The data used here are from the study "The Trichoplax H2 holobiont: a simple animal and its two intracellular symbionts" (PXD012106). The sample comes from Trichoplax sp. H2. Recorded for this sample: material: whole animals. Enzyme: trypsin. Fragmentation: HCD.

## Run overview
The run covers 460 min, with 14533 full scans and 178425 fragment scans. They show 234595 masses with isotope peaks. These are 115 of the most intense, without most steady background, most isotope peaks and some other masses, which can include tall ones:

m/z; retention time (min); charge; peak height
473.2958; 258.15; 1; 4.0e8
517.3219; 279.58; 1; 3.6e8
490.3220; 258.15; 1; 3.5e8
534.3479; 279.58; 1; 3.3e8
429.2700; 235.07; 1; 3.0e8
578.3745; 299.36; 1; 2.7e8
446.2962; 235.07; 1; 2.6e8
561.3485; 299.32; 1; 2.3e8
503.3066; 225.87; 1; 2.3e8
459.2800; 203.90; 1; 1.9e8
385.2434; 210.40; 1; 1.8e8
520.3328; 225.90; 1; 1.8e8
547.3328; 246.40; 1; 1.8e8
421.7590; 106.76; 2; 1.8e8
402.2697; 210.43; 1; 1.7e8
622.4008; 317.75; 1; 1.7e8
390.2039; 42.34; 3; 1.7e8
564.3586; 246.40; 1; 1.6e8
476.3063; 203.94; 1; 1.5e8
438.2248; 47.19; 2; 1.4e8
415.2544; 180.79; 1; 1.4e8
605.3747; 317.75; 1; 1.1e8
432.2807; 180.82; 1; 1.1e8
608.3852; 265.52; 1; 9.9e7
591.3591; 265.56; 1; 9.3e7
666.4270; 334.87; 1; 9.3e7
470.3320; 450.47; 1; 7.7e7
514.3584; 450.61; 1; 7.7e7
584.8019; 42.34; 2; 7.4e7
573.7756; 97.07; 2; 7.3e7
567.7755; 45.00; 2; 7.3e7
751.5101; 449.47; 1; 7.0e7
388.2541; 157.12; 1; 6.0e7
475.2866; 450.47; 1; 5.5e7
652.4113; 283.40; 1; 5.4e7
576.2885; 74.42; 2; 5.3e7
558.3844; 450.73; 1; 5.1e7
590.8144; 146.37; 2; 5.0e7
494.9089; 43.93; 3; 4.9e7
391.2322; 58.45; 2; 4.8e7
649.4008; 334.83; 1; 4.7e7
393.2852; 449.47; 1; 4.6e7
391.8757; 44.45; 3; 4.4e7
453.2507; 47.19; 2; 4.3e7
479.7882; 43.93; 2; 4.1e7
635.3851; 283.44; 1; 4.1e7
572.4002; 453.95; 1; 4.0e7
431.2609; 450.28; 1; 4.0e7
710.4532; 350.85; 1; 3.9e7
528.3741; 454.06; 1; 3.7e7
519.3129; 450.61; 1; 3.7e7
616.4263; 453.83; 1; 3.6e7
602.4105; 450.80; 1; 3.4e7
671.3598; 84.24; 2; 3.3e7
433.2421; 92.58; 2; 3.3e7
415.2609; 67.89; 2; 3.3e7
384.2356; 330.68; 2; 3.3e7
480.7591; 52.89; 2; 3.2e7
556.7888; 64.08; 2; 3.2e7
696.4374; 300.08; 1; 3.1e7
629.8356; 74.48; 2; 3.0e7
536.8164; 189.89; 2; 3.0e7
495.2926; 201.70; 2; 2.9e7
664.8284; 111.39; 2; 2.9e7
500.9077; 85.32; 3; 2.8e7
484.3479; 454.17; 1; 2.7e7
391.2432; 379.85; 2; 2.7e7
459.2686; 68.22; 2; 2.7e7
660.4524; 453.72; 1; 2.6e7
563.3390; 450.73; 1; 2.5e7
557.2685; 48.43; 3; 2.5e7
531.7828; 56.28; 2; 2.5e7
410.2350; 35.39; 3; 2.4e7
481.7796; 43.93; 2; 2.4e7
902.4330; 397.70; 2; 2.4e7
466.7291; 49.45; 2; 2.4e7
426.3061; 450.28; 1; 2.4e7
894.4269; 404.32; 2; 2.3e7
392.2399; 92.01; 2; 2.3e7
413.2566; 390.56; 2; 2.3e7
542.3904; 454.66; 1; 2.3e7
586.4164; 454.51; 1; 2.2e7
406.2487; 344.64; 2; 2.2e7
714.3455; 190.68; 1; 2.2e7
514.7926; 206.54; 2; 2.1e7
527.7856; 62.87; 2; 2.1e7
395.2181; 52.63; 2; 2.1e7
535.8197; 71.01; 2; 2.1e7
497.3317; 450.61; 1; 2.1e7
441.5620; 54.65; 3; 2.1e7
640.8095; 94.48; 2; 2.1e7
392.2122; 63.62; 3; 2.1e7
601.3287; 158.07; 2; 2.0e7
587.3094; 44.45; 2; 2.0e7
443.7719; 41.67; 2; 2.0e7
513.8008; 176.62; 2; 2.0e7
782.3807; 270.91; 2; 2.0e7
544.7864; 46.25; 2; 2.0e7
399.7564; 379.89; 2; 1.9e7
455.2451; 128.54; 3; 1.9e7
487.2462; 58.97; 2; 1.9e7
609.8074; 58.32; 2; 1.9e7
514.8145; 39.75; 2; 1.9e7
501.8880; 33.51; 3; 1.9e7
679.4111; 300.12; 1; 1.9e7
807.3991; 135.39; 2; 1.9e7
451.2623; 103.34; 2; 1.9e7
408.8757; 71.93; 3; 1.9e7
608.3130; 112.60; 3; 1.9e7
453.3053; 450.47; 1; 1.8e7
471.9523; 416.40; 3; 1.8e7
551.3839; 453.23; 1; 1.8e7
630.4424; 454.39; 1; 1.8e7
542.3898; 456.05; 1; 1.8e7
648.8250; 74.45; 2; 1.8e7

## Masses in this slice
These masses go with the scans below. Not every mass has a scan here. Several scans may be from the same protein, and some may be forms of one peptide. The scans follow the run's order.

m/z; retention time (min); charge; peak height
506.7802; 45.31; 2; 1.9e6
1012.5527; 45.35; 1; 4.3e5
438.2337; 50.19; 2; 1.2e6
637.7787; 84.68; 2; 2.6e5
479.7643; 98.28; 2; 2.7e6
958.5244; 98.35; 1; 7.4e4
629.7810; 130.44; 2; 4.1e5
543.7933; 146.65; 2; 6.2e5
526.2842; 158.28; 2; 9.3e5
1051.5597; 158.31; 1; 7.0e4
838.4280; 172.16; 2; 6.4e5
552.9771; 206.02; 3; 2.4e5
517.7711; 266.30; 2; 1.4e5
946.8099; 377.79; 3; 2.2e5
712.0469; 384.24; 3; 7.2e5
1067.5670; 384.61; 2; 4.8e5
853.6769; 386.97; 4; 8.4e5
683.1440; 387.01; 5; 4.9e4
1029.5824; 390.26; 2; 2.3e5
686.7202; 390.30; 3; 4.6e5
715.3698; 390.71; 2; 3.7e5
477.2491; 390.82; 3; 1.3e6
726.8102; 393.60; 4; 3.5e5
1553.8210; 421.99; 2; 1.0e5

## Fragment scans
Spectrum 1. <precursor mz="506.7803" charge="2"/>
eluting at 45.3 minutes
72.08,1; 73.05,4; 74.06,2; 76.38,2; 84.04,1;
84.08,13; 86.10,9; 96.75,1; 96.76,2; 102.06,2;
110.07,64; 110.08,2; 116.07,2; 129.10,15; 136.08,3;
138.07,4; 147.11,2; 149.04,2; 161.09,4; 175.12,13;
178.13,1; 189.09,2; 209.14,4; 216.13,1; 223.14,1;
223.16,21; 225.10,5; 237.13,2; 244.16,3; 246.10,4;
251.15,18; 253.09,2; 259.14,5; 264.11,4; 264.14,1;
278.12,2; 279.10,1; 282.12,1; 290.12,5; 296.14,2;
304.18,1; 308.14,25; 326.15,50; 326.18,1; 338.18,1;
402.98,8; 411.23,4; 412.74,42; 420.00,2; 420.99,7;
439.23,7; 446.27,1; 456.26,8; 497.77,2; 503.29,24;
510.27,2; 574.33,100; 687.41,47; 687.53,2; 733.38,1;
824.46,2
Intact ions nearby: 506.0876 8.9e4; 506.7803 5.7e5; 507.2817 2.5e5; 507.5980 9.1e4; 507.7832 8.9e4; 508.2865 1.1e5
Ion assignments: 574.33 = y6; 110.07 = imm. H; 326.15 = b3; 687.41 = y7; 412.74 = y8^2; 308.14 = b3-18; 503.29 = y5; 223.16 = HI-28 internal; 251.15 = HI internal; 175.12 = y1; 86.10 = imm. L/I; 456.26 = y9^2; 439.23 = b4; 225.10 = SH internal; 259.14 = y2-17; 411.23 = a4; 161.09 = a2; 74.06 = a1; 510.27 = b5; 189.09 = b2; 824.46 = y8; 338.18 = SHI internal; 446.27 = y4
Sequences that fit:
1) TSHIAGGITR - confident
Source protein: T-complex protein 1 subunit delta (TRIADDRAFT_63418, B3SAB2, Trichoplax adhaerens)

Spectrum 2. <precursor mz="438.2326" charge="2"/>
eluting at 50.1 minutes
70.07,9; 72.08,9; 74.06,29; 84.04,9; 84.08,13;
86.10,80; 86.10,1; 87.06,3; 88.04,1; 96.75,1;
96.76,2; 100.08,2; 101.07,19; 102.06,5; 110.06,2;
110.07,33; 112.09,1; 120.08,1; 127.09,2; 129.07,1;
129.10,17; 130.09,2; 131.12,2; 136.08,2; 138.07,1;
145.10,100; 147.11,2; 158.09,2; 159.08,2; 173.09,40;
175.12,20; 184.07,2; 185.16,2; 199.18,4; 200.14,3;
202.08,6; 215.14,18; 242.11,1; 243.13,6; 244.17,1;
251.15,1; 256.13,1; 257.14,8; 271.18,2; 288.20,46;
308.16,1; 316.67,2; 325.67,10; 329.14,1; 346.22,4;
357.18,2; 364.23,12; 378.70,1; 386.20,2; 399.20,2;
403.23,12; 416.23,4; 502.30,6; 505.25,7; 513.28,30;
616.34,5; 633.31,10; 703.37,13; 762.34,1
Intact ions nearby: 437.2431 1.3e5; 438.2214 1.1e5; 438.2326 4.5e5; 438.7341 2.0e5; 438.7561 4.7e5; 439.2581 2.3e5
Ion assignments: 145.10 = a2; 86.10 = imm. L/I; 288.20 = y2; 173.09 = b2; 74.06 = a1; 175.12 = y1; 703.37 = y6; 403.23 = y3; 72.08 = imm. V; 502.30 = y4; 202.08 = SN internal; 616.34 = y5; 87.06 = imm. N; 158.09 = y1-17; 271.18 = y2-17; 159.08 = AS internal; 184.07 = SN-18 internal; 386.20 = y3-17; 242.11 = b3-18; 88.04 = imm. D; 329.14 = NVD internal; 378.70 = y7-18^2; 112.09 = imm. R-17
Sequences that fit:
1) TASNVDLR - confident
Source protein: T-complex protein 1 subunit delta (TRIADDRAFT_63418, B3SAB2, Trichoplax adhaerens)

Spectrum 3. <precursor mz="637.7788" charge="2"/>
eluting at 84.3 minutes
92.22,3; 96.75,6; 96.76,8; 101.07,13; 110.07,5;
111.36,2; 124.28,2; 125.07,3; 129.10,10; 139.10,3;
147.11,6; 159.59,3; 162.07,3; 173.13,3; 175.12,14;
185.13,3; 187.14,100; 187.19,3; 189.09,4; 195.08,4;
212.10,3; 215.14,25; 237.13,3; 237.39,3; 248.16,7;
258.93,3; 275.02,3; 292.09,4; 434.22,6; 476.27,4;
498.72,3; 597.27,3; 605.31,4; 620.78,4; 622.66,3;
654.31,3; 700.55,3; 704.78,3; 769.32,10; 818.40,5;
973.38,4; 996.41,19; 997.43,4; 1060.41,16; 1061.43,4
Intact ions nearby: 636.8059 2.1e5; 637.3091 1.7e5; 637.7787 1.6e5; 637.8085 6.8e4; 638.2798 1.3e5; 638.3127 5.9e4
Ion assignments: 187.14 = a2; 215.14 = b2; 996.41 = y9-64; 1060.41 = y9; 175.12 = y1; 769.32 = y6; 434.22 = y3; 292.09 = SGM(+15.99) internal; 973.38 = y8; 654.31 = y5; 597.27 = y4
Sequences that fit:
1) TLSGM(+15.99)DGYC(+57.02)VR - confident
Source protein: T-complex protein 1 subunit delta (TRIADDRAFT_63418, B3SAB2, Trichoplax adhaerens)

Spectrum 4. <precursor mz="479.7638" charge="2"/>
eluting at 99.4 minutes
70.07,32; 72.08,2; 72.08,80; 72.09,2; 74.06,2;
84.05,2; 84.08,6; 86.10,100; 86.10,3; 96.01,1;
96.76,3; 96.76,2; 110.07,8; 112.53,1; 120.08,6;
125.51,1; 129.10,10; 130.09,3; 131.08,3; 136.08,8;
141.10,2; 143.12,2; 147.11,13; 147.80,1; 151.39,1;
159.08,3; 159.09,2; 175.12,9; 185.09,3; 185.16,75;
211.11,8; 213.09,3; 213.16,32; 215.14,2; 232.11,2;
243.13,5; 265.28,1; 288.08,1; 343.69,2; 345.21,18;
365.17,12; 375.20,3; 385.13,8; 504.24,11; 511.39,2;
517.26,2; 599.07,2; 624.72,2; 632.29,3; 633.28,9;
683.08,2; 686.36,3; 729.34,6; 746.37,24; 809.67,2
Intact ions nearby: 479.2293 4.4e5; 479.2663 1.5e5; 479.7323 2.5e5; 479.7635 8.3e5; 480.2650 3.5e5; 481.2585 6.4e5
Ion assignments: 86.10 = imm. L/I; 72.08 = imm. V; 185.16 = a2; 213.16 = b2; 746.37 = y6; 365.17 = y6-17^2; 504.24 = y4; 175.12 = y1; 633.28 = y5; 729.34 = y6-17; 243.13 = LE internal; 375.20 = y3; 215.14 = LE-28 internal; 84.05 = imm. E-18
Sequences that fit:
1) LVLEEAER - confident
Source protein: T-complex protein 1 subunit delta (TRIADDRAFT_63418, B3SAB2, Trichoplax adhaerens)

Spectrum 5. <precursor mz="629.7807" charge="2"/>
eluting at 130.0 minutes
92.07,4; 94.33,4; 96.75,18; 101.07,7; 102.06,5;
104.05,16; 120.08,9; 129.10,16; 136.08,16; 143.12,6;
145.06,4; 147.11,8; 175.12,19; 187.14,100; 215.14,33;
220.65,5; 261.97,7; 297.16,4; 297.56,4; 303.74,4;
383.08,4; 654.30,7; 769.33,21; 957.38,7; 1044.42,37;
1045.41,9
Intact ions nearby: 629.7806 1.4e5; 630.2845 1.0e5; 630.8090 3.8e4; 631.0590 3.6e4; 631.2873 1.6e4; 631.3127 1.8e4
Relative to scan 3, the neutral mass is about 16.00 Da lighter. Shared peaks include scan 3's b2, y1, y5 and y6. Shifted by that mass: scan 3's y8 to 957.38, y9 to 1044.42.
Ion assignments: 187.14 = a2; 1044.42 = y9; 215.14 = b2; 769.33 = y6; 175.12 = y1; 104.05 = imm. M; 136.08 = imm. Y; 654.30 = y5; 957.38 = y8; 145.06 = SG internal
Sequences that fit:
1) TLSGMDGYC(+57.02)VR - confident
Source protein: T-complex protein 1 subunit delta (TRIADDRAFT_63418, B3SAB2, Trichoplax adhaerens)

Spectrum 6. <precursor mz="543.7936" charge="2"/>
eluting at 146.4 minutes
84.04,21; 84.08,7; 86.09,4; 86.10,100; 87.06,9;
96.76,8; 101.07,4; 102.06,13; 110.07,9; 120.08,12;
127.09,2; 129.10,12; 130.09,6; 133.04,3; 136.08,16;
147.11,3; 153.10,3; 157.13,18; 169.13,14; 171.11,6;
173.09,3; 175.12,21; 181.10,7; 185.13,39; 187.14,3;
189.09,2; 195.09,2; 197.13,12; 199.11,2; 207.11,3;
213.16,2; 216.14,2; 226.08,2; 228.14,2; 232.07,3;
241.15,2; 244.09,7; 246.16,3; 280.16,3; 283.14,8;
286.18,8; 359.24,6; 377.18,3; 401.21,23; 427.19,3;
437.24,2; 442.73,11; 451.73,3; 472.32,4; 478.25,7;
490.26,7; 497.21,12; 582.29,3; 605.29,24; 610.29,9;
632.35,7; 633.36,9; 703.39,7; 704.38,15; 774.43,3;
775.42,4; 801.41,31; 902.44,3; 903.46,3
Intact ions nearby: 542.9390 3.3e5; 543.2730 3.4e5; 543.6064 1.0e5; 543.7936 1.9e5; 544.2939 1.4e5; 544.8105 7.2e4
Ion assignments: 86.10 = imm. L/I; 185.13 = b2; 801.41 = y7; 605.29 = y5; 401.21 = y7^2; 175.12 = y1; 157.13 = a2; 169.13 = PV-28 internal; 197.13 = PV internal; 442.73 = y8-18^2; 286.18 = b3; 490.26 = y4; 181.10 = TP-18 internal; 478.25 = y9-18^2; 171.11 = TP-28 internal; 377.18 = y3; 173.09 = AT internal; 451.73 = y8^2; 199.11 = TP internal
Sequences that fit:
1) LATPVDLSDR - confident
Source protein: T-complex protein 1 subunit delta (TRIADDRAFT_63418, B3SAB2, Trichoplax adhaerens)
Probable second peptide in the scan: HGSTNINEAAC(+57.02)LLAR (3+), giving 195.09 = b2; 246.16 = y2; 359.24 = y3; 472.32 = y4; 497.21 = b5; 610.29 = b6; 703.39 = y6; 774.43 = y7

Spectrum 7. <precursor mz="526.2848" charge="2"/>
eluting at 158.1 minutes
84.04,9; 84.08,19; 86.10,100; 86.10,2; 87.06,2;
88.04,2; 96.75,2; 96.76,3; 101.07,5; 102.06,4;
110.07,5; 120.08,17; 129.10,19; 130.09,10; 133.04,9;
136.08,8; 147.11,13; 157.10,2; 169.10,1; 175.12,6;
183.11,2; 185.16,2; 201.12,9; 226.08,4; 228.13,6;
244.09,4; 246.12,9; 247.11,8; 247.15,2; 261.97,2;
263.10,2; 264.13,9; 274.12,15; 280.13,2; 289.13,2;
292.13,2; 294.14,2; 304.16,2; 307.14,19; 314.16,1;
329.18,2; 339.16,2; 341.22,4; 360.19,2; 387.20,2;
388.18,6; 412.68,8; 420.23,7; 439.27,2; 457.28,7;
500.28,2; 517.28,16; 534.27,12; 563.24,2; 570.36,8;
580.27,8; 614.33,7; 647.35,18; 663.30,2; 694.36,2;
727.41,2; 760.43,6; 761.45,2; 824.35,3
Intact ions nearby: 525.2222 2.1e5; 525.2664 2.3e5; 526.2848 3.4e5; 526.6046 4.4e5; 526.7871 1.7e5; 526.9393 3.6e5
Ion assignments: 86.10 = imm. L/I; 129.10 = y1-18; 307.14 = y2; 84.08 = imm. K-17; 647.35 = y5; 517.28 = p-18^2; 274.12 = b2-18; 147.11 = y1; 534.27 = y4; 130.09 = y1-17; 264.13 = a2; 133.04 = imm. C(cam); 84.04 = imm. Q-17; 136.08 = imm. Y; 614.33 = b5-18; 420.23 = y3; 228.13 = LN internal; 388.18 = b3-17; 101.07 = a1; 341.22 = ILN internal; 292.13 = b2; 387.20 = b3-18; 727.41 = b6-18; 87.06 = imm. N; 500.28 = b4-18
Sequences that fit:
1) QYILNLC(+57.02)K - confident
Source protein: T-complex protein 1 subunit delta (TRIADDRAFT_63418, B3SAB2, Trichoplax adhaerens)

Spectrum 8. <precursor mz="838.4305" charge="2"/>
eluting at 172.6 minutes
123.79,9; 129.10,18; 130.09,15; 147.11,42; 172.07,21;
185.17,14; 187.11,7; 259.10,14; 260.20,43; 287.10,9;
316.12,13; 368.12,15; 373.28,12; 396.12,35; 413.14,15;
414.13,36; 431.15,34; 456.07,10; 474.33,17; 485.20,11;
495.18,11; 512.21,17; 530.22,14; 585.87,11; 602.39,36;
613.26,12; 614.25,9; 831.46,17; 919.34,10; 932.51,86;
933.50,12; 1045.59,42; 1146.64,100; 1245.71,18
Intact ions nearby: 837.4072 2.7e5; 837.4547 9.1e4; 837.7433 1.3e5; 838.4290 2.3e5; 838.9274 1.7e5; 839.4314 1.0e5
Ion assignments: 1146.64 = y11; 932.51 = y9; 260.20 = y2; 147.11 = y1; 1045.59 = y10; 414.13 = b5-17; 602.39 = y6; 431.15 = b5; 172.07 = GN internal; 1245.71 = y12; 129.10 = y1-18; 831.46 = y8; 474.33 = y4; 512.21 = b6-18; 130.09 = y1-17; 413.14 = b5-18; 259.10 = b3; 530.22 = b6; 316.12 = b4; 373.28 = y3; 613.26 = b7-18; 287.10 = NGD internal; 614.25 = b7-17
Sequences that fit:
1) SGNGDVTITNDGATILK - confident
Source protein: T-complex protein 1 subunit delta (TRIADDRAFT_63418, B3SAB2, Trichoplax adhaerens)

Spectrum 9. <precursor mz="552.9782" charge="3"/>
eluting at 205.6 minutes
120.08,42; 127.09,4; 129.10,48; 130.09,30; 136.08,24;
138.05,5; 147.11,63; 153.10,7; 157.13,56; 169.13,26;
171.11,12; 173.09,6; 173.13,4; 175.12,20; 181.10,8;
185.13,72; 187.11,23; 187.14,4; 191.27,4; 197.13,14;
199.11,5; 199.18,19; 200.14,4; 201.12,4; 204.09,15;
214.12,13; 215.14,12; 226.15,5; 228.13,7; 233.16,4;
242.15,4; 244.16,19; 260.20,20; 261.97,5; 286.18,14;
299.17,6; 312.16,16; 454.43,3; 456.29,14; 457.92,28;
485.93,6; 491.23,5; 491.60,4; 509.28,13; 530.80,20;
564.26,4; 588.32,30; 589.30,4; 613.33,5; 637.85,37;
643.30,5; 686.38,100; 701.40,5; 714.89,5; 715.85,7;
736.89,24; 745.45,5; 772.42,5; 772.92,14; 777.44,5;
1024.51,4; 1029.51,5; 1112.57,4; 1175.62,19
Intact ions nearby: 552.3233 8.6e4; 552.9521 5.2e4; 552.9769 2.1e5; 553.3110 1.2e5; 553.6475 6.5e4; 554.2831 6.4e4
Relative to scan 6, this peptide measures about 570.34 Da heavier. Shared peaks include scan 6's b2 and b3. Shifted by that mass, divided by the ion's charge: that scan's y5 to 1175.62 (y10 here), y7^2 to 686.38 (y12^2 here), y8^2 to 736.89 (y13^2 here).
Ion assignments: 686.38 = y12^2; 185.13 = b2; 147.11 = y1; 157.13 = a2; 129.10 = y1-18; 637.85 = y11^2; 130.09 = y1-17; 588.32 = y10^2; 457.92 = y12^3; 169.13 = PV-28 internal; 736.89 = y13^2; 260.20 = y2; 530.80 = y9^2; 1175.62 = y10; 312.16 = PVD internal; 197.13 = PV internal; 286.18 = b3; 171.11 = TP-28 internal; 181.10 = TP-18 internal; 173.09 = AT internal; 199.11 = TP internal; 772.42 = y14^2; 187.14 = y3^2; 173.13 = LS-28 internal; 491.60 = y13^3; 201.12 = LS internal
Sequences that fit:
1) LATPVDLSDRESLLK - confident
Source protein: T-complex protein 1 subunit delta (TRIADDRAFT_63418, B3SAB2, Trichoplax adhaerens)

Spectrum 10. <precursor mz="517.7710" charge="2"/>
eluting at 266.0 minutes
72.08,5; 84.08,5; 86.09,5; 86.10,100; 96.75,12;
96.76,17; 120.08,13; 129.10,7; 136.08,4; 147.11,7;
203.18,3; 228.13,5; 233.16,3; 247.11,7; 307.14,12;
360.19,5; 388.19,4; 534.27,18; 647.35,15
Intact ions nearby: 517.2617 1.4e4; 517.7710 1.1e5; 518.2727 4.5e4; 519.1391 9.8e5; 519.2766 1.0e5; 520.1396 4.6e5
Against scan 7, the neutral mass is about 17.03 Da lighter. The peaks in common include scan 7's y1, y2, y4 and y5.
Ion assignments: 86.10 = imm. L/I; 534.27 = y4; 647.35 = y5; 307.14 = y2; 129.10 = y1-18; 247.11 = a2; 147.11 = y1; 228.13 = LN internal; 84.08 = imm. K-17; 360.19 = a3; 388.19 = b3; 136.08 = imm. Y
Sequences that fit:
1) (-17.03)-QYILNLC(+57.02)K - confident
Source protein: T-complex protein 1 subunit delta (TRIADDRAFT_63418, B3SAB2, Trichoplax adhaerens)

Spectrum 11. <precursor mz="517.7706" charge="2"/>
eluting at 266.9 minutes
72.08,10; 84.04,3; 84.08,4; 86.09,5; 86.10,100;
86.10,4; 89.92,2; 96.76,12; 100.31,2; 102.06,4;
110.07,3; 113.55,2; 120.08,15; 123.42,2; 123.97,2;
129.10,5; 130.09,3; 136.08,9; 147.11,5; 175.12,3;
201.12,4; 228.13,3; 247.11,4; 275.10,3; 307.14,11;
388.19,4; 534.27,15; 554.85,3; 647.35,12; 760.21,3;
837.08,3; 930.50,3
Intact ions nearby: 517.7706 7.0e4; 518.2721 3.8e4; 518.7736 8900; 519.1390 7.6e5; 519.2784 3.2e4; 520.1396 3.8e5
Same precursor as scan 10. Recurring here: scan 10's b3, y1, y2, y4 and y5.
Ion assignments: 86.10 = imm. L/I; 534.27 = y4; 647.35 = y5; 307.14 = y2; 136.08 = imm. Y; 129.10 = y1-18; 147.11 = y1; 84.08 = imm. K-17; 247.11 = a2; 388.19 = b3; 228.13 = LN internal; 130.09 = y1-17; 84.04 = a1; 275.10 = b2
Sequences that fit:
1) (-17.03)-QYILNLC(+57.02)K - confident
Source protein: T-complex protein 1 subunit delta (TRIADDRAFT_63418, B3SAB2, Trichoplax adhaerens)

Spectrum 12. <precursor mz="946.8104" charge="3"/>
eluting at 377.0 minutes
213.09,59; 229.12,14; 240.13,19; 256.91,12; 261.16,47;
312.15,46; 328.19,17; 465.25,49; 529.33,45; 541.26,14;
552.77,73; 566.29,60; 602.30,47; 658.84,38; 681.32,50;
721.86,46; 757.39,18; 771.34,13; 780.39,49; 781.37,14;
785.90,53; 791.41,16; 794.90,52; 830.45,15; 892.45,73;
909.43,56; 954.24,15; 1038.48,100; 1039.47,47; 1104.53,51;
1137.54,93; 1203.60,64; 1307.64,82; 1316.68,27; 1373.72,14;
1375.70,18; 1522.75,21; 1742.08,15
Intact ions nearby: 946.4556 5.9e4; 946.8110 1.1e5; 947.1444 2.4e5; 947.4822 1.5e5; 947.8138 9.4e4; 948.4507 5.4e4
Ion assignments: 1038.48 = y9; 1137.54 = y10; 1307.64 = y12; 892.45 = b9; 552.77 = b11^2; 1203.60 = b12; 566.29 = y5; 213.09 = PD internal; 909.43 = y8; 785.90 = b17-18^2; 794.90 = b17^2; 1104.53 = b11; 681.32 = y6; 465.25 = y4; 780.39 = y7; 602.30 = b12^2; 261.16 = y2; 721.86 = b15-18^2; 312.15 = PDV internal; 658.84 = b13^2; 1316.68 = b13; 1522.75 = y15; 240.13 = b3; 757.39 = b16-18^2; 328.19 = DVL internal; 791.41 = b8; 229.12 = VE internal; 1373.72 = b14; 541.26 = b6
Sequences that fit:
1) PAASVDHLTPDVLGSAGLVEEVDTGFNK - confident
Source protein: T-complex protein 1 subunit delta (TRIADDRAFT_63418, B3SAB2, Trichoplax adhaerens)

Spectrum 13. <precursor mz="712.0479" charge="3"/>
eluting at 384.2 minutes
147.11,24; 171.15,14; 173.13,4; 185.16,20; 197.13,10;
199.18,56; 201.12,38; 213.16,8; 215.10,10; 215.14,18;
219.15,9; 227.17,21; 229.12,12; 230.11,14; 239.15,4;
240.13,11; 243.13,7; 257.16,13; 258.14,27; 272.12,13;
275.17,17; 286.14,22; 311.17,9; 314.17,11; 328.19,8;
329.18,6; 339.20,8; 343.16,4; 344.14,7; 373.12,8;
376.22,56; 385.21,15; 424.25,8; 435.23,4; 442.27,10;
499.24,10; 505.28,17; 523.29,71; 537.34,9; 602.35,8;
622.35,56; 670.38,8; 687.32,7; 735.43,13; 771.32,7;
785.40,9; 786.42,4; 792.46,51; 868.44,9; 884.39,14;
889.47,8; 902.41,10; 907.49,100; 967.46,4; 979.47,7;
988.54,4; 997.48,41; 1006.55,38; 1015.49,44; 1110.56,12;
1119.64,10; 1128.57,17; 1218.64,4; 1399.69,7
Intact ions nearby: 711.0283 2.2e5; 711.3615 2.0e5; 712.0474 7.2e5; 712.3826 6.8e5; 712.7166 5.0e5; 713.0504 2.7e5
Ion assignments: 907.49 = y8; 523.29 = y4; 376.22 = y3; 622.35 = y5; 199.18 = a2; 792.46 = y7; 1015.49 = b10; 997.48 = b10-18; 201.12 = ID-28 internal; 1006.55 = y9; 258.14 = y2-17; 147.11 = y1; 286.14 = DGL internal; 227.17 = b2; 185.16 = LV-28 internal; 215.14 = TI internal; 1128.57 = b11; 505.28 = y4-18; 275.17 = y2; 385.21 = LVDG internal; 230.11 = TQ internal; 272.12 = VDG internal; 257.16 = y2-18; 1110.56 = b11-18; 229.12 = ID internal; 215.10 = VD internal; 197.13 = TI-18 internal; 442.27 = b5; 1119.64 = y10; 868.44 = b9-18; 537.34 = b6-18; 785.40 = b8; 889.47 = y8-18; 424.25 = b5-18; 213.16 = LV internal; 328.19 = LVD internal; 670.38 = b7; 243.13 = EL internal; 344.14 = IDD internal; 1399.69 = b14; 329.18 = LGGT internal; 988.54 = y9-18
Sequences that fit:
1) LLGGTIDDTELVDGLVFTQK - confident
Source protein: T-complex protein 1 subunit delta (TRIADDRAFT_63418, B3SAB2, Trichoplax adhaerens)

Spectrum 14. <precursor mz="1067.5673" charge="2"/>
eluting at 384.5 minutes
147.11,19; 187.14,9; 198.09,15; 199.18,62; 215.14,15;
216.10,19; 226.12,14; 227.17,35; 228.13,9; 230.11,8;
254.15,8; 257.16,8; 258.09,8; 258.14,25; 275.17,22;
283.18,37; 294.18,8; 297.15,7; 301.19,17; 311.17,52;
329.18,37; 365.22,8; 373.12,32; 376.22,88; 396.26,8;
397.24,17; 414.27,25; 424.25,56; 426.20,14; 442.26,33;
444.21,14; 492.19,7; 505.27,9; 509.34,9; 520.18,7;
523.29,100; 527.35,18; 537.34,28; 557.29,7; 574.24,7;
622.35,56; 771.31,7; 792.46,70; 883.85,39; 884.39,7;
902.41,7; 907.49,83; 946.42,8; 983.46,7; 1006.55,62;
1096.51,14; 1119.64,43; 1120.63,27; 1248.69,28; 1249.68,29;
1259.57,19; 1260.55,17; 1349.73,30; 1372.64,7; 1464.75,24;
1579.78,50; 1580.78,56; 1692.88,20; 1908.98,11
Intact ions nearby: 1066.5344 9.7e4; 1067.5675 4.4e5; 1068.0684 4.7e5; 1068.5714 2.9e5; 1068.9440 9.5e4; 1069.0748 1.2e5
The same neutral mass as scan 13, at another charge and at about the same time. Shared peaks include that scan's y2, y3, y4, y5, y7, y8, y9 and y10.
Ion assignments: 523.29 = y4; 376.22 = y3; 907.49 = y8; 792.46 = y7; 1006.55 = y9; 199.18 = a2; 424.25 = b5-18; 1580.78 = y14 isotope; 622.35 = y5; 1579.78 = y14; 1119.64 = y10; 329.18 = LGGT internal; 227.17 = b2; 442.26 = b5; 1349.73 = y12; 1248.69 = y11; 537.34 = b6-18; 414.27 = a5; 258.14 = y2-17; 1464.75 = y13; 275.17 = y2; 147.11 = y1; 216.10 = GGT internal; 215.14 = TI internal; 198.09 = GGT-18 internal; 505.27 = y4-18; 228.13 = LGG internal; 187.14 = TI-28 internal; 257.16 = y2-18; 230.11 = TQ internal
Sequences that fit:
1) LLGGTIDDTELVDGLVFTQK - confident
Source protein: T-complex protein 1 subunit delta (TRIADDRAFT_63418, B3SAB2, Trichoplax adhaerens)

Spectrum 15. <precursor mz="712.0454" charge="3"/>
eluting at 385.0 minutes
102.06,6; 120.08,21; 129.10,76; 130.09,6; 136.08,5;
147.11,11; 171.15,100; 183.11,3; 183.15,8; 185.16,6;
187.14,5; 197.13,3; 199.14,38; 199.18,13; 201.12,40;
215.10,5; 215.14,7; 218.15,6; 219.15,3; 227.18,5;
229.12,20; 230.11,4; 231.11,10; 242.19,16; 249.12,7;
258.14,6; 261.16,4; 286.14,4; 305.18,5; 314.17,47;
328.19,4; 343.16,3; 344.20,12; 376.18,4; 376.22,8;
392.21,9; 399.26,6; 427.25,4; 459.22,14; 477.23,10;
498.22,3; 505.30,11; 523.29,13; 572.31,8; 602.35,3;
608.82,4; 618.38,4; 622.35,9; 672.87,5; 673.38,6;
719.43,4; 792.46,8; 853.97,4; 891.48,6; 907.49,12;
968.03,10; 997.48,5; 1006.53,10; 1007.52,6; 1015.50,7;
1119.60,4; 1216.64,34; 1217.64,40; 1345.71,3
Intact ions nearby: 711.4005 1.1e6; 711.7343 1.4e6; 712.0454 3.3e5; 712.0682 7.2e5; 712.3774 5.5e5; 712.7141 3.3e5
Same neutral mass as scan 14, at another charge and at about the same time. Recurring here: scan 14's b2, y1, y4, y5, y7 and y8.
Ion assignments: 129.10 = y1-18; 120.08 = imm. F; 523.29 = y4; 199.18 = a2; 907.49 = y8; 147.11 = y1; 622.35 = y5; 792.46 = y7; 1015.50 = b10; 102.06 = imm. E; 130.09 = y1-17; 258.14 = y2-17; 997.48 = b10-18; 227.18 = b2
Sequences that fit:
1) LLGGTIDDTELVDGLVFTQK - fairly confident
Source protein: T-complex protein 1 subunit delta (TRIADDRAFT_63418, B3SAB2, Trichoplax adhaerens)
Probable second peptide in the scan: VVDIFTLKPIDGDTILSSAK (3+), giving 199.14 = b2; 218.15 = y2; 305.18 = y3; 314.17 = b3; 392.21 = y4; 427.25 = b4; 505.30 = y5; 719.43 = y7; 891.48 = y9; 1216.64 = y12

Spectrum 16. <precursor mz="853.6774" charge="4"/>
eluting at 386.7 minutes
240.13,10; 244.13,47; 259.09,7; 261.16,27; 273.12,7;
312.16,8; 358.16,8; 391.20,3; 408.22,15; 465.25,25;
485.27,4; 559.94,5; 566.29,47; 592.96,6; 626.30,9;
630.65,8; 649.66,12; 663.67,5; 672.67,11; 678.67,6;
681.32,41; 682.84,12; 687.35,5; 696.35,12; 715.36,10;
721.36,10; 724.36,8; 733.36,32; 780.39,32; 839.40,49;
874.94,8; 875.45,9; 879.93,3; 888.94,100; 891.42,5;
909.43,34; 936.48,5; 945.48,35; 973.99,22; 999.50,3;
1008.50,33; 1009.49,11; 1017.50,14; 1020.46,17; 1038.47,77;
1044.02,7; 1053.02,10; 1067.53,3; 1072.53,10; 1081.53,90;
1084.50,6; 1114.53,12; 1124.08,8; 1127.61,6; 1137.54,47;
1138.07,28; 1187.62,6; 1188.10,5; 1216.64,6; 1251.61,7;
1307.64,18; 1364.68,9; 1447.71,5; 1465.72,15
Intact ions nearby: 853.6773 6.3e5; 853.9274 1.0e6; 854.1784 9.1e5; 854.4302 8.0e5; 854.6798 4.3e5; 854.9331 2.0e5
Compared with scan 12, this peptide measures about 573.27 Da heavier. Recurring here: scan 12's y4, y5, y6, y7, y8, y9, y10 and y12. Shifted by that mass, divided by the ion's charge: that scan's b6 to 1114.53 (b11 here), b8 to 1364.68 (b13 here), b9 to 1465.72 (b14 here), b11^2 to 839.40 (b16^2 here), b12^2 to 888.94 (b17^2 here).
Ion assignments: 888.94 = b17^2; 1081.53 = b22^2; 1038.47 = y9; 839.40 = b16^2; 1137.54 = y10; 244.13 = y2-17; 566.29 = y5; 681.32 = y6; 945.48 = b18^2; 909.43 = y8; 1008.50 = b20-18^2; 733.36 = b14^2; 780.39 = y7; 1138.07 = b23^2; 261.16 = y2; 465.25 = y4; 973.99 = b19^2; 1307.64 = y12; 1020.46 = y9-18; 408.22 = y3; 1465.72 = b14; 1017.50 = b20^2; 1114.53 = b11; 649.66 = b19^3; 682.84 = b13^2; 721.36 = b22^3; 240.13 = b3-18; 1053.02 = b21^2; 1072.53 = b22-18^2; 626.30 = b12^2; 1364.68 = b13; 630.65 = b18^3; 724.36 = b7-18; 358.16 = VEE internal; 312.16 = PDV internal; 259.09 = EE internal; 1044.02 = b21-18^2; 273.12 = GSAG internal; 592.96 = b17^3; 1187.62 = b24^2; 678.67 = b20^3; 891.42 = y8-18; 936.48 = b18-18^2; 1447.71 = b14-18; 559.94 = b16^3; 999.50 = b10; 879.93 = b17-18^2; 391.20 = y3-17
Sequences that fit:
1) SLGC(+57.02)RPAASVDHLTPDVLGSAGLVEEVDTGFNK - confident
Source protein: T-complex protein 1 subunit delta (TRIADDRAFT_63418, B3SAB2, Trichoplax adhaerens)

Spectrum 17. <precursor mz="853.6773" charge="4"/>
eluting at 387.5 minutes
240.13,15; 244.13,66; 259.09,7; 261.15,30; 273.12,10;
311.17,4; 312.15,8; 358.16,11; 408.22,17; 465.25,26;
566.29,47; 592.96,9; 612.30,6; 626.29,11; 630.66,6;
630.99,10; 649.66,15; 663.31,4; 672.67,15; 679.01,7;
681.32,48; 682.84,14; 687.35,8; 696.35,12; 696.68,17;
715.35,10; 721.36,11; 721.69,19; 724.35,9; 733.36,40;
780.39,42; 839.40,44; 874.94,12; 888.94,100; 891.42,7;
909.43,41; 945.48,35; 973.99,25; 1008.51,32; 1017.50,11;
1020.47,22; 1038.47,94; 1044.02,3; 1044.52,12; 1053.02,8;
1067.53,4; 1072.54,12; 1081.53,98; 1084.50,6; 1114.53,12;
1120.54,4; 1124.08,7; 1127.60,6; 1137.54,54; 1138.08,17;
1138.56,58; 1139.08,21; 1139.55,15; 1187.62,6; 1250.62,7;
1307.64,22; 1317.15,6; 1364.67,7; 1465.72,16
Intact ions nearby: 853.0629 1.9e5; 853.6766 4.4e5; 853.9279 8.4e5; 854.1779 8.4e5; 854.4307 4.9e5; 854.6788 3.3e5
The same precursor as scan 16. Shared peaks include scan 16's y4, y5, y6, y7, y8, y9, y10 and y12.
Ion assignments: 888.94 = b17^2; 1081.53 = b22^2; 1038.47 = y9; 244.13 = y2-17; 1137.54 = y10; 681.32 = y6; 566.29 = y5; 839.40 = b16^2; 780.39 = y7; 909.43 = y8; 733.36 = b14^2; 945.48 = b18^2; 1008.51 = b20-18^2; 261.15 = y2; 465.25 = y4; 973.99 = b19^2; 1020.47 = y9-18; 1307.64 = y12; 721.69 = b22^3 isotope; 408.22 = y3; 1138.08 = b23^2; 1465.72 = b14; 649.66 = b19^3; 240.13 = b3-18; 682.84 = b13^2; 1072.54 = b22-18^2; 1114.53 = b11; 626.29 = b12^2; 721.36 = b22^3; 1017.50 = b20^2; 358.16 = VEE internal; 273.12 = GSAG internal; 724.35 = b7-18; 592.96 = b17^3; 312.15 = PDV internal; 1053.02 = b21^2; 259.09 = EE internal; 1250.62 = y11; 1364.67 = b13; 891.42 = y8-18; 630.66 = b18^3; 1187.62 = b24^2; 663.31 = y6-18; 1044.02 = b21-18^2
Sequences that fit:
1) SLGC(+57.02)RPAASVDHLTPDVLGSAGLVEEVDTGFNK - confident
Source protein: T-complex protein 1 subunit delta (TRIADDRAFT_63418, B3SAB2, Trichoplax adhaerens)

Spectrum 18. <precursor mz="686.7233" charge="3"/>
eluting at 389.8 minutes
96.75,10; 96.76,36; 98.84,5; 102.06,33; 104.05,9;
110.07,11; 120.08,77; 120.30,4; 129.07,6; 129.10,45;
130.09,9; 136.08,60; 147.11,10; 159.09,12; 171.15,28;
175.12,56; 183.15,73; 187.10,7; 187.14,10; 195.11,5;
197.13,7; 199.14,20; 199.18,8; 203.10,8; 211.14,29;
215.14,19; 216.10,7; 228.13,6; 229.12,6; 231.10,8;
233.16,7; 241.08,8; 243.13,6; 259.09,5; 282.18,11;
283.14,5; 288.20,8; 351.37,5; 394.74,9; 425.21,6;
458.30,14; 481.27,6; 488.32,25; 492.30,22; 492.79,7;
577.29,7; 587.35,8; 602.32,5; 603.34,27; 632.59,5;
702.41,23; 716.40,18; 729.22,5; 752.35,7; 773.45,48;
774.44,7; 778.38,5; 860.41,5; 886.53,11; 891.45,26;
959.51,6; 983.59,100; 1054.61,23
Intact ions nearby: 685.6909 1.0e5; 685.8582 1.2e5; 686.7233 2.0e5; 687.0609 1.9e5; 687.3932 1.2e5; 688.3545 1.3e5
Ion assignments: 983.59 = y9; 183.15 = PI-28 internal; 136.08 = imm. Y; 175.12 = y1; 773.45 = y7; 211.14 = PI internal; 171.15 = a2; 603.34 = y5; 891.45 = b8; 488.32 = y4; 1054.61 = y10; 702.41 = y6; 492.30 = y9^2; 199.14 = b2; 886.53 = y8; 282.18 = LAP internal; 288.20 = y2; 577.29 = b5; 216.10 = SQ internal; 228.13 = NL internal; 778.38 = b7
Sequences that fit:
1) VVSQYSNLLAPIAVDSILR - confident
Source protein: T-complex protein 1 subunit delta (TRIADDRAFT_63418, B3SAB2, Trichoplax adhaerens)

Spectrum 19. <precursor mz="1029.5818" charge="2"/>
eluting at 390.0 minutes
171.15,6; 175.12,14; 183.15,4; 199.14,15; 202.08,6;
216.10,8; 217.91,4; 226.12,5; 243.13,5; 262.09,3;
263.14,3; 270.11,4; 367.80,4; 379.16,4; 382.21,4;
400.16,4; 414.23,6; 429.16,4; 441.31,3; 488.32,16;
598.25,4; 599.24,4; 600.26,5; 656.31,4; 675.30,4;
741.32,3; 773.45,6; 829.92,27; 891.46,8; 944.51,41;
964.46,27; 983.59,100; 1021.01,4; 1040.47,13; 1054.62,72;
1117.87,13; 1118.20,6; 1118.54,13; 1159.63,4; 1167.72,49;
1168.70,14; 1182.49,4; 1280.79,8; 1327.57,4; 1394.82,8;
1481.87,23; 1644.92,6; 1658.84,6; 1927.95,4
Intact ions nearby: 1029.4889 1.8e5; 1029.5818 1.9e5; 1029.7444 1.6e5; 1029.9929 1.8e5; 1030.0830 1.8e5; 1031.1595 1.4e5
Same neutral mass as scan 18, in a different charge state and at about the same time. Shared peaks include scan 18's b2, b8, y1, y4, y7, y9 and y10.
Ion assignments: 983.59 = y9; 1054.62 = y10; 1167.72 = y11; 1481.87 = y14; 488.32 = y4; 199.14 = b2; 175.12 = y1; 891.46 = b8; 1394.82 = y13; 216.10 = SQ internal; 1280.79 = y12; 773.45 = y7; 202.08 = SN internal; 1644.92 = y15; 414.23 = b4; 171.15 = a2; 379.16 = SQY internal
Sequences that fit:
1) VVSQYSNLLAPIAVDSILR - confident
Source protein: T-complex protein 1 subunit delta (TRIADDRAFT_63418, B3SAB2, Trichoplax adhaerens)

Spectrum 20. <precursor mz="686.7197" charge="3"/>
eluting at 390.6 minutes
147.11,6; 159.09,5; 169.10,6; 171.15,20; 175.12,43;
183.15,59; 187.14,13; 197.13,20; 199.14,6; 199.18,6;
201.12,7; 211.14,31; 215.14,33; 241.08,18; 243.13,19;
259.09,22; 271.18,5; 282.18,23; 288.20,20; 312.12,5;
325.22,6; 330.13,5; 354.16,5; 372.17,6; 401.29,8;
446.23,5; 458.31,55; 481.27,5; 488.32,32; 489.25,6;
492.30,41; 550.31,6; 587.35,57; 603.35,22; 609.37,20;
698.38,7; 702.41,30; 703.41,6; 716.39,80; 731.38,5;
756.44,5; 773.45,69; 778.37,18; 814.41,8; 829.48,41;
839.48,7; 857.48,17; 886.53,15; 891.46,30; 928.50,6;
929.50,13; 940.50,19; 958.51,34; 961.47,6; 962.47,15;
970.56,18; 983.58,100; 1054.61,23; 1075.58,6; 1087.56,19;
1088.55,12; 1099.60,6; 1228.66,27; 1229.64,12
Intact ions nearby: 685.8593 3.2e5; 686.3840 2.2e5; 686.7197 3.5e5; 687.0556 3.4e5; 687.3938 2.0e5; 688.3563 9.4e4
The same precursor as scan 18. Shared peaks include scan 18's y4, y5, y6, y7, y8, y9, y9^2 and y10.
Ion assignments: 983.58 = y9; 773.45 = y7; 175.12 = y1; 492.30 = y9^2; 488.32 = y4; 702.41 = y6; 891.46 = b8; 1054.61 = y10; 282.18 = LAP internal; 603.35 = y5; 171.15 = a2; 288.20 = y2; 778.37 = b7; 886.53 = y8; 401.29 = y3; 199.14 = b2; 1075.58 = b10; 271.18 = y2-17
Sequences that fit:
1) VVSQYSNLLAPIAVDSILR - fairly confident
Source protein: T-complex protein 1 subunit delta (TRIADDRAFT_63418, B3SAB2, Trichoplax adhaerens)
Probable second peptide in the scan: KPVGQVFTLEEIEEGLIR (3+), giving 325.22 = b3; 458.31 = y4; 587.35 = y5; 609.37 = b6; 716.39 = y6; 756.44 = b7; 829.48 = y7; 857.48 = b8; 958.51 = y8; 970.56 = b9; 1087.56 = y9; 1228.66 = b11

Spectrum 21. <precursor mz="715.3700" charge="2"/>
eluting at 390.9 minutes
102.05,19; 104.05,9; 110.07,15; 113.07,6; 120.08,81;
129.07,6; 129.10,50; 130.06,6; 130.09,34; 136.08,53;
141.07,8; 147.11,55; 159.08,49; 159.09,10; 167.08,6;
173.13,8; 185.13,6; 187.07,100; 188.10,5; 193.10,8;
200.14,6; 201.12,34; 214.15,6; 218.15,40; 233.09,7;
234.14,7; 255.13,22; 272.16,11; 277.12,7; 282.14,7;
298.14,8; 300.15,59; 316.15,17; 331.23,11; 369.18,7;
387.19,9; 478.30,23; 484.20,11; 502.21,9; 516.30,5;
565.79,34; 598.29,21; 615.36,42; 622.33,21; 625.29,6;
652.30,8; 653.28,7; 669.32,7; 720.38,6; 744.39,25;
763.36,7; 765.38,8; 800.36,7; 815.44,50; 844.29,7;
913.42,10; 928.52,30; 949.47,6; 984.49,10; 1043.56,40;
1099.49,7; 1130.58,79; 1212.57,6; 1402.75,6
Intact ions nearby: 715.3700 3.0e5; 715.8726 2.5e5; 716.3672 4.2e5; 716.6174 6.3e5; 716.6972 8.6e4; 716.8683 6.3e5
Ion assignments: 187.07 = b2; 120.08 = imm. F; 1130.58 = y10; 300.15 = b3; 147.11 = y1; 815.44 = y7; 129.10 = y1-18; 159.08 = a2; 615.36 = y5; 1043.56 = y9; 218.15 = y2; 565.79 = y10^2; 130.09 = y1-17; 201.12 = y2-17; 928.52 = y8; 744.39 = y6; 478.30 = y4; 622.33 = y11^2; 102.05 = imm. E; 316.15 = LSD internal; 110.07 = imm. H; 484.20 = b5-18; 331.23 = y3; 272.16 = a3; 387.19 = b4; 502.21 = b5; 298.14 = LSD-18 internal; 282.14 = b3-18; 1099.49 = b10; 369.18 = b4-18; 185.13 = AL internal; 200.14 = y2-18; 1212.57 = b11
Sequences that fit:
1) DALSDLAEHFLAK - confident
Source protein: T-complex protein 1 subunit delta (TRIADDRAFT_63418, B3SAB2, Trichoplax adhaerens)

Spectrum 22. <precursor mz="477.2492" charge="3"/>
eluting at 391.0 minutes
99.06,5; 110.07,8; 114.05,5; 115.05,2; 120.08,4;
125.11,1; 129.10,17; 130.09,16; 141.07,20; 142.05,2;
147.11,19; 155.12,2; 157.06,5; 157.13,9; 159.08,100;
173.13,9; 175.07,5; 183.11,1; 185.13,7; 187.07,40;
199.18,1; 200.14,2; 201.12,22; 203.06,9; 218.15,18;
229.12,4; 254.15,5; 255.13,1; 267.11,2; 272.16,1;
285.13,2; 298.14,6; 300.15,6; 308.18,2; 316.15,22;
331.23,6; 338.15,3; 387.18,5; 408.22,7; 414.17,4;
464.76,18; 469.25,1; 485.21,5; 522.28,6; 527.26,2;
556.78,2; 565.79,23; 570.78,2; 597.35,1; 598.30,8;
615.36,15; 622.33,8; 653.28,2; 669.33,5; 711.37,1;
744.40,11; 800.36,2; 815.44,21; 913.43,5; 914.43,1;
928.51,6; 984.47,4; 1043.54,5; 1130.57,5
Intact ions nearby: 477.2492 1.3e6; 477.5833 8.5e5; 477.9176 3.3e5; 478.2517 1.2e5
The same neutral mass as scan 21, at another charge and at about the same time. The peaks in common include scan 21's y5, y6, y7, y8, y9, y10, y10^2 and y11^2.
Ion assignments: 159.08 = a2; 187.07 = b2; 565.79 = y10^2; 316.15 = LSD internal; 201.12 = y2-17; 815.44 = y7; 147.11 = y1; 464.76 = y8^2; 218.15 = y2; 129.10 = y1-18; 130.09 = y1-17; 615.36 = y5; 744.40 = y6; 203.06 = SD internal; 157.13 = AL-28 internal; 110.07 = imm. H; 622.33 = y11^2; 408.22 = y7^2; 185.13 = AL internal; 331.23 = y3; 298.14 = LSD-18 internal; 928.51 = y8; 522.28 = y9^2; 300.15 = b3; 485.21 = AEHF internal; 1043.54 = y9; 387.18 = b4; 175.07 = SD-28 internal; 1130.57 = y10; 120.08 = imm. F; 229.12 = DL internal; 414.17 = EHF internal; 338.15 = AEH internal; 200.14 = y2-18; 285.13 = HF internal; 267.11 = EH internal; 527.26 = EHFL internal; 556.78 = y10-18^2; 308.18 = y5^2; 272.16 = a3; 469.25 = HFLA internal
Sequences that fit:
1) DALSDLAEHFLAK - confident
Source protein: T-complex protein 1 subunit delta (TRIADDRAFT_63418, B3SAB2, Trichoplax adhaerens)

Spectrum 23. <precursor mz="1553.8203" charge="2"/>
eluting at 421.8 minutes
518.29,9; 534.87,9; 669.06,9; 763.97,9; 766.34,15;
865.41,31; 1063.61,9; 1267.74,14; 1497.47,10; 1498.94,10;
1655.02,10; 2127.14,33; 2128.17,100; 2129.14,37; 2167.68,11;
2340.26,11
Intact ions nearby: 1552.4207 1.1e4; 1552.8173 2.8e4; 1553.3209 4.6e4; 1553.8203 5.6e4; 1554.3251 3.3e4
Ion assignments: 2127.14 = y20; 865.41 = b8; 766.34 = b7; 1267.74 = y12; 518.29 = y4
Sequences that fit:
1) AFAEAFEVIPYTLAENAGLNPVAVVTELR selected as M+2 - tentative
Source protein: T-complex protein 1 subunit delta (TRIADDRAFT_63418, B3SAB2, Trichoplax adhaerens), if the peptide is right

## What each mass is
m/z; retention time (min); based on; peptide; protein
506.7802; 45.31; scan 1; TSHIAGGITR; T-complex protein 1 subunit delta (B3SAB2)
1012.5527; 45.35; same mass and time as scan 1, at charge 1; TSHIAGGITR; T-complex protein 1 subunit delta (B3SAB2)
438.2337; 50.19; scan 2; TASNVDLR; T-complex protein 1 subunit delta (B3SAB2)
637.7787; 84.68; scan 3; TLSGM(+15.99)DGYC(+57.02)VR; T-complex protein 1 subunit delta (B3SAB2)
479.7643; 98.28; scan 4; LVLEEAER; T-complex protein 1 subunit delta (B3SAB2)
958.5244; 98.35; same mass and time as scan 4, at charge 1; LVLEEAER; T-complex protein 1 subunit delta (B3SAB2)
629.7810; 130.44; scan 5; TLSGMDGYC(+57.02)VR; T-complex protein 1 subunit delta (B3SAB2)
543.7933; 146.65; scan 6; LATPVDLSDR; T-complex protein 1 subunit delta (B3SAB2)
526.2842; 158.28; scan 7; QYILNLC(+57.02)K; T-complex protein 1 subunit delta (B3SAB2)
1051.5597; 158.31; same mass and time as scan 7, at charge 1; QYILNLC(+57.02)K; T-complex protein 1 subunit delta (B3SAB2)
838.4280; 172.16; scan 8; SGNGDVTITNDGATILK; T-complex protein 1 subunit delta (B3SAB2)
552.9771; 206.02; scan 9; LATPVDLSDRESLLK; T-complex protein 1 subunit delta (B3SAB2)
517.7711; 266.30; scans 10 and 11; (-17.03)-QYILNLC(+57.02)K; T-complex protein 1 subunit delta (B3SAB2)
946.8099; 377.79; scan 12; PAASVDHLTPDVLGSAGLVEEVDTGFNK; T-complex protein 1 subunit delta (B3SAB2)
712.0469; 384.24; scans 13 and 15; LLGGTIDDTELVDGLVFTQK; T-complex protein 1 subunit delta (B3SAB2)
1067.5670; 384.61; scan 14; LLGGTIDDTELVDGLVFTQK; T-complex protein 1 subunit delta (B3SAB2)
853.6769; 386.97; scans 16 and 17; SLGC(+57.02)RPAASVDHLTPDVLGSAGLVEEVDTGFNK; T-complex protein 1 subunit delta (B3SAB2)
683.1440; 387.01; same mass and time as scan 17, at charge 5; SLGC(+57.02)RPAASVDHLTPDVLGSAGLVEEVDTGFNK; T-complex protein 1 subunit delta (B3SAB2)
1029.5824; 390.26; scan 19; VVSQYSNLLAPIAVDSILR; T-complex protein 1 subunit delta (B3SAB2)
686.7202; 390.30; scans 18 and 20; VVSQYSNLLAPIAVDSILR; T-complex protein 1 subunit delta (B3SAB2)
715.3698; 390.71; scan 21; DALSDLAEHFLAK; T-complex protein 1 subunit delta (B3SAB2)
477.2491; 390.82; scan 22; DALSDLAEHFLAK; T-complex protein 1 subunit delta (B3SAB2)
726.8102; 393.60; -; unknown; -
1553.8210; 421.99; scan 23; AFAEAFEVIPYTLAENAGLNPVAVVTELR selected as M+2 (uncertain); T-complex protein 1 subunit delta (B3SAB2), if the peptide is right

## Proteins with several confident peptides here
- Scans 1, 2, 3, 4, 5, 6, 7, 8, 9, 10, 11, 12, 13, 14, 15, 16, 17, 18, 19, 20, 21 and 22: 13 peptides of T-complex protein 1 subunit delta (TRIADDRAFT_63418, B3SAB2, Trichoplax adhaerens). These scans cover residues 55-71, 143-157, 167-185, 191-198, 205-234, 275-282, 301-313, 333-365, 389-396 and 435-445 of its 533 residues. Scan 23 may belong here too.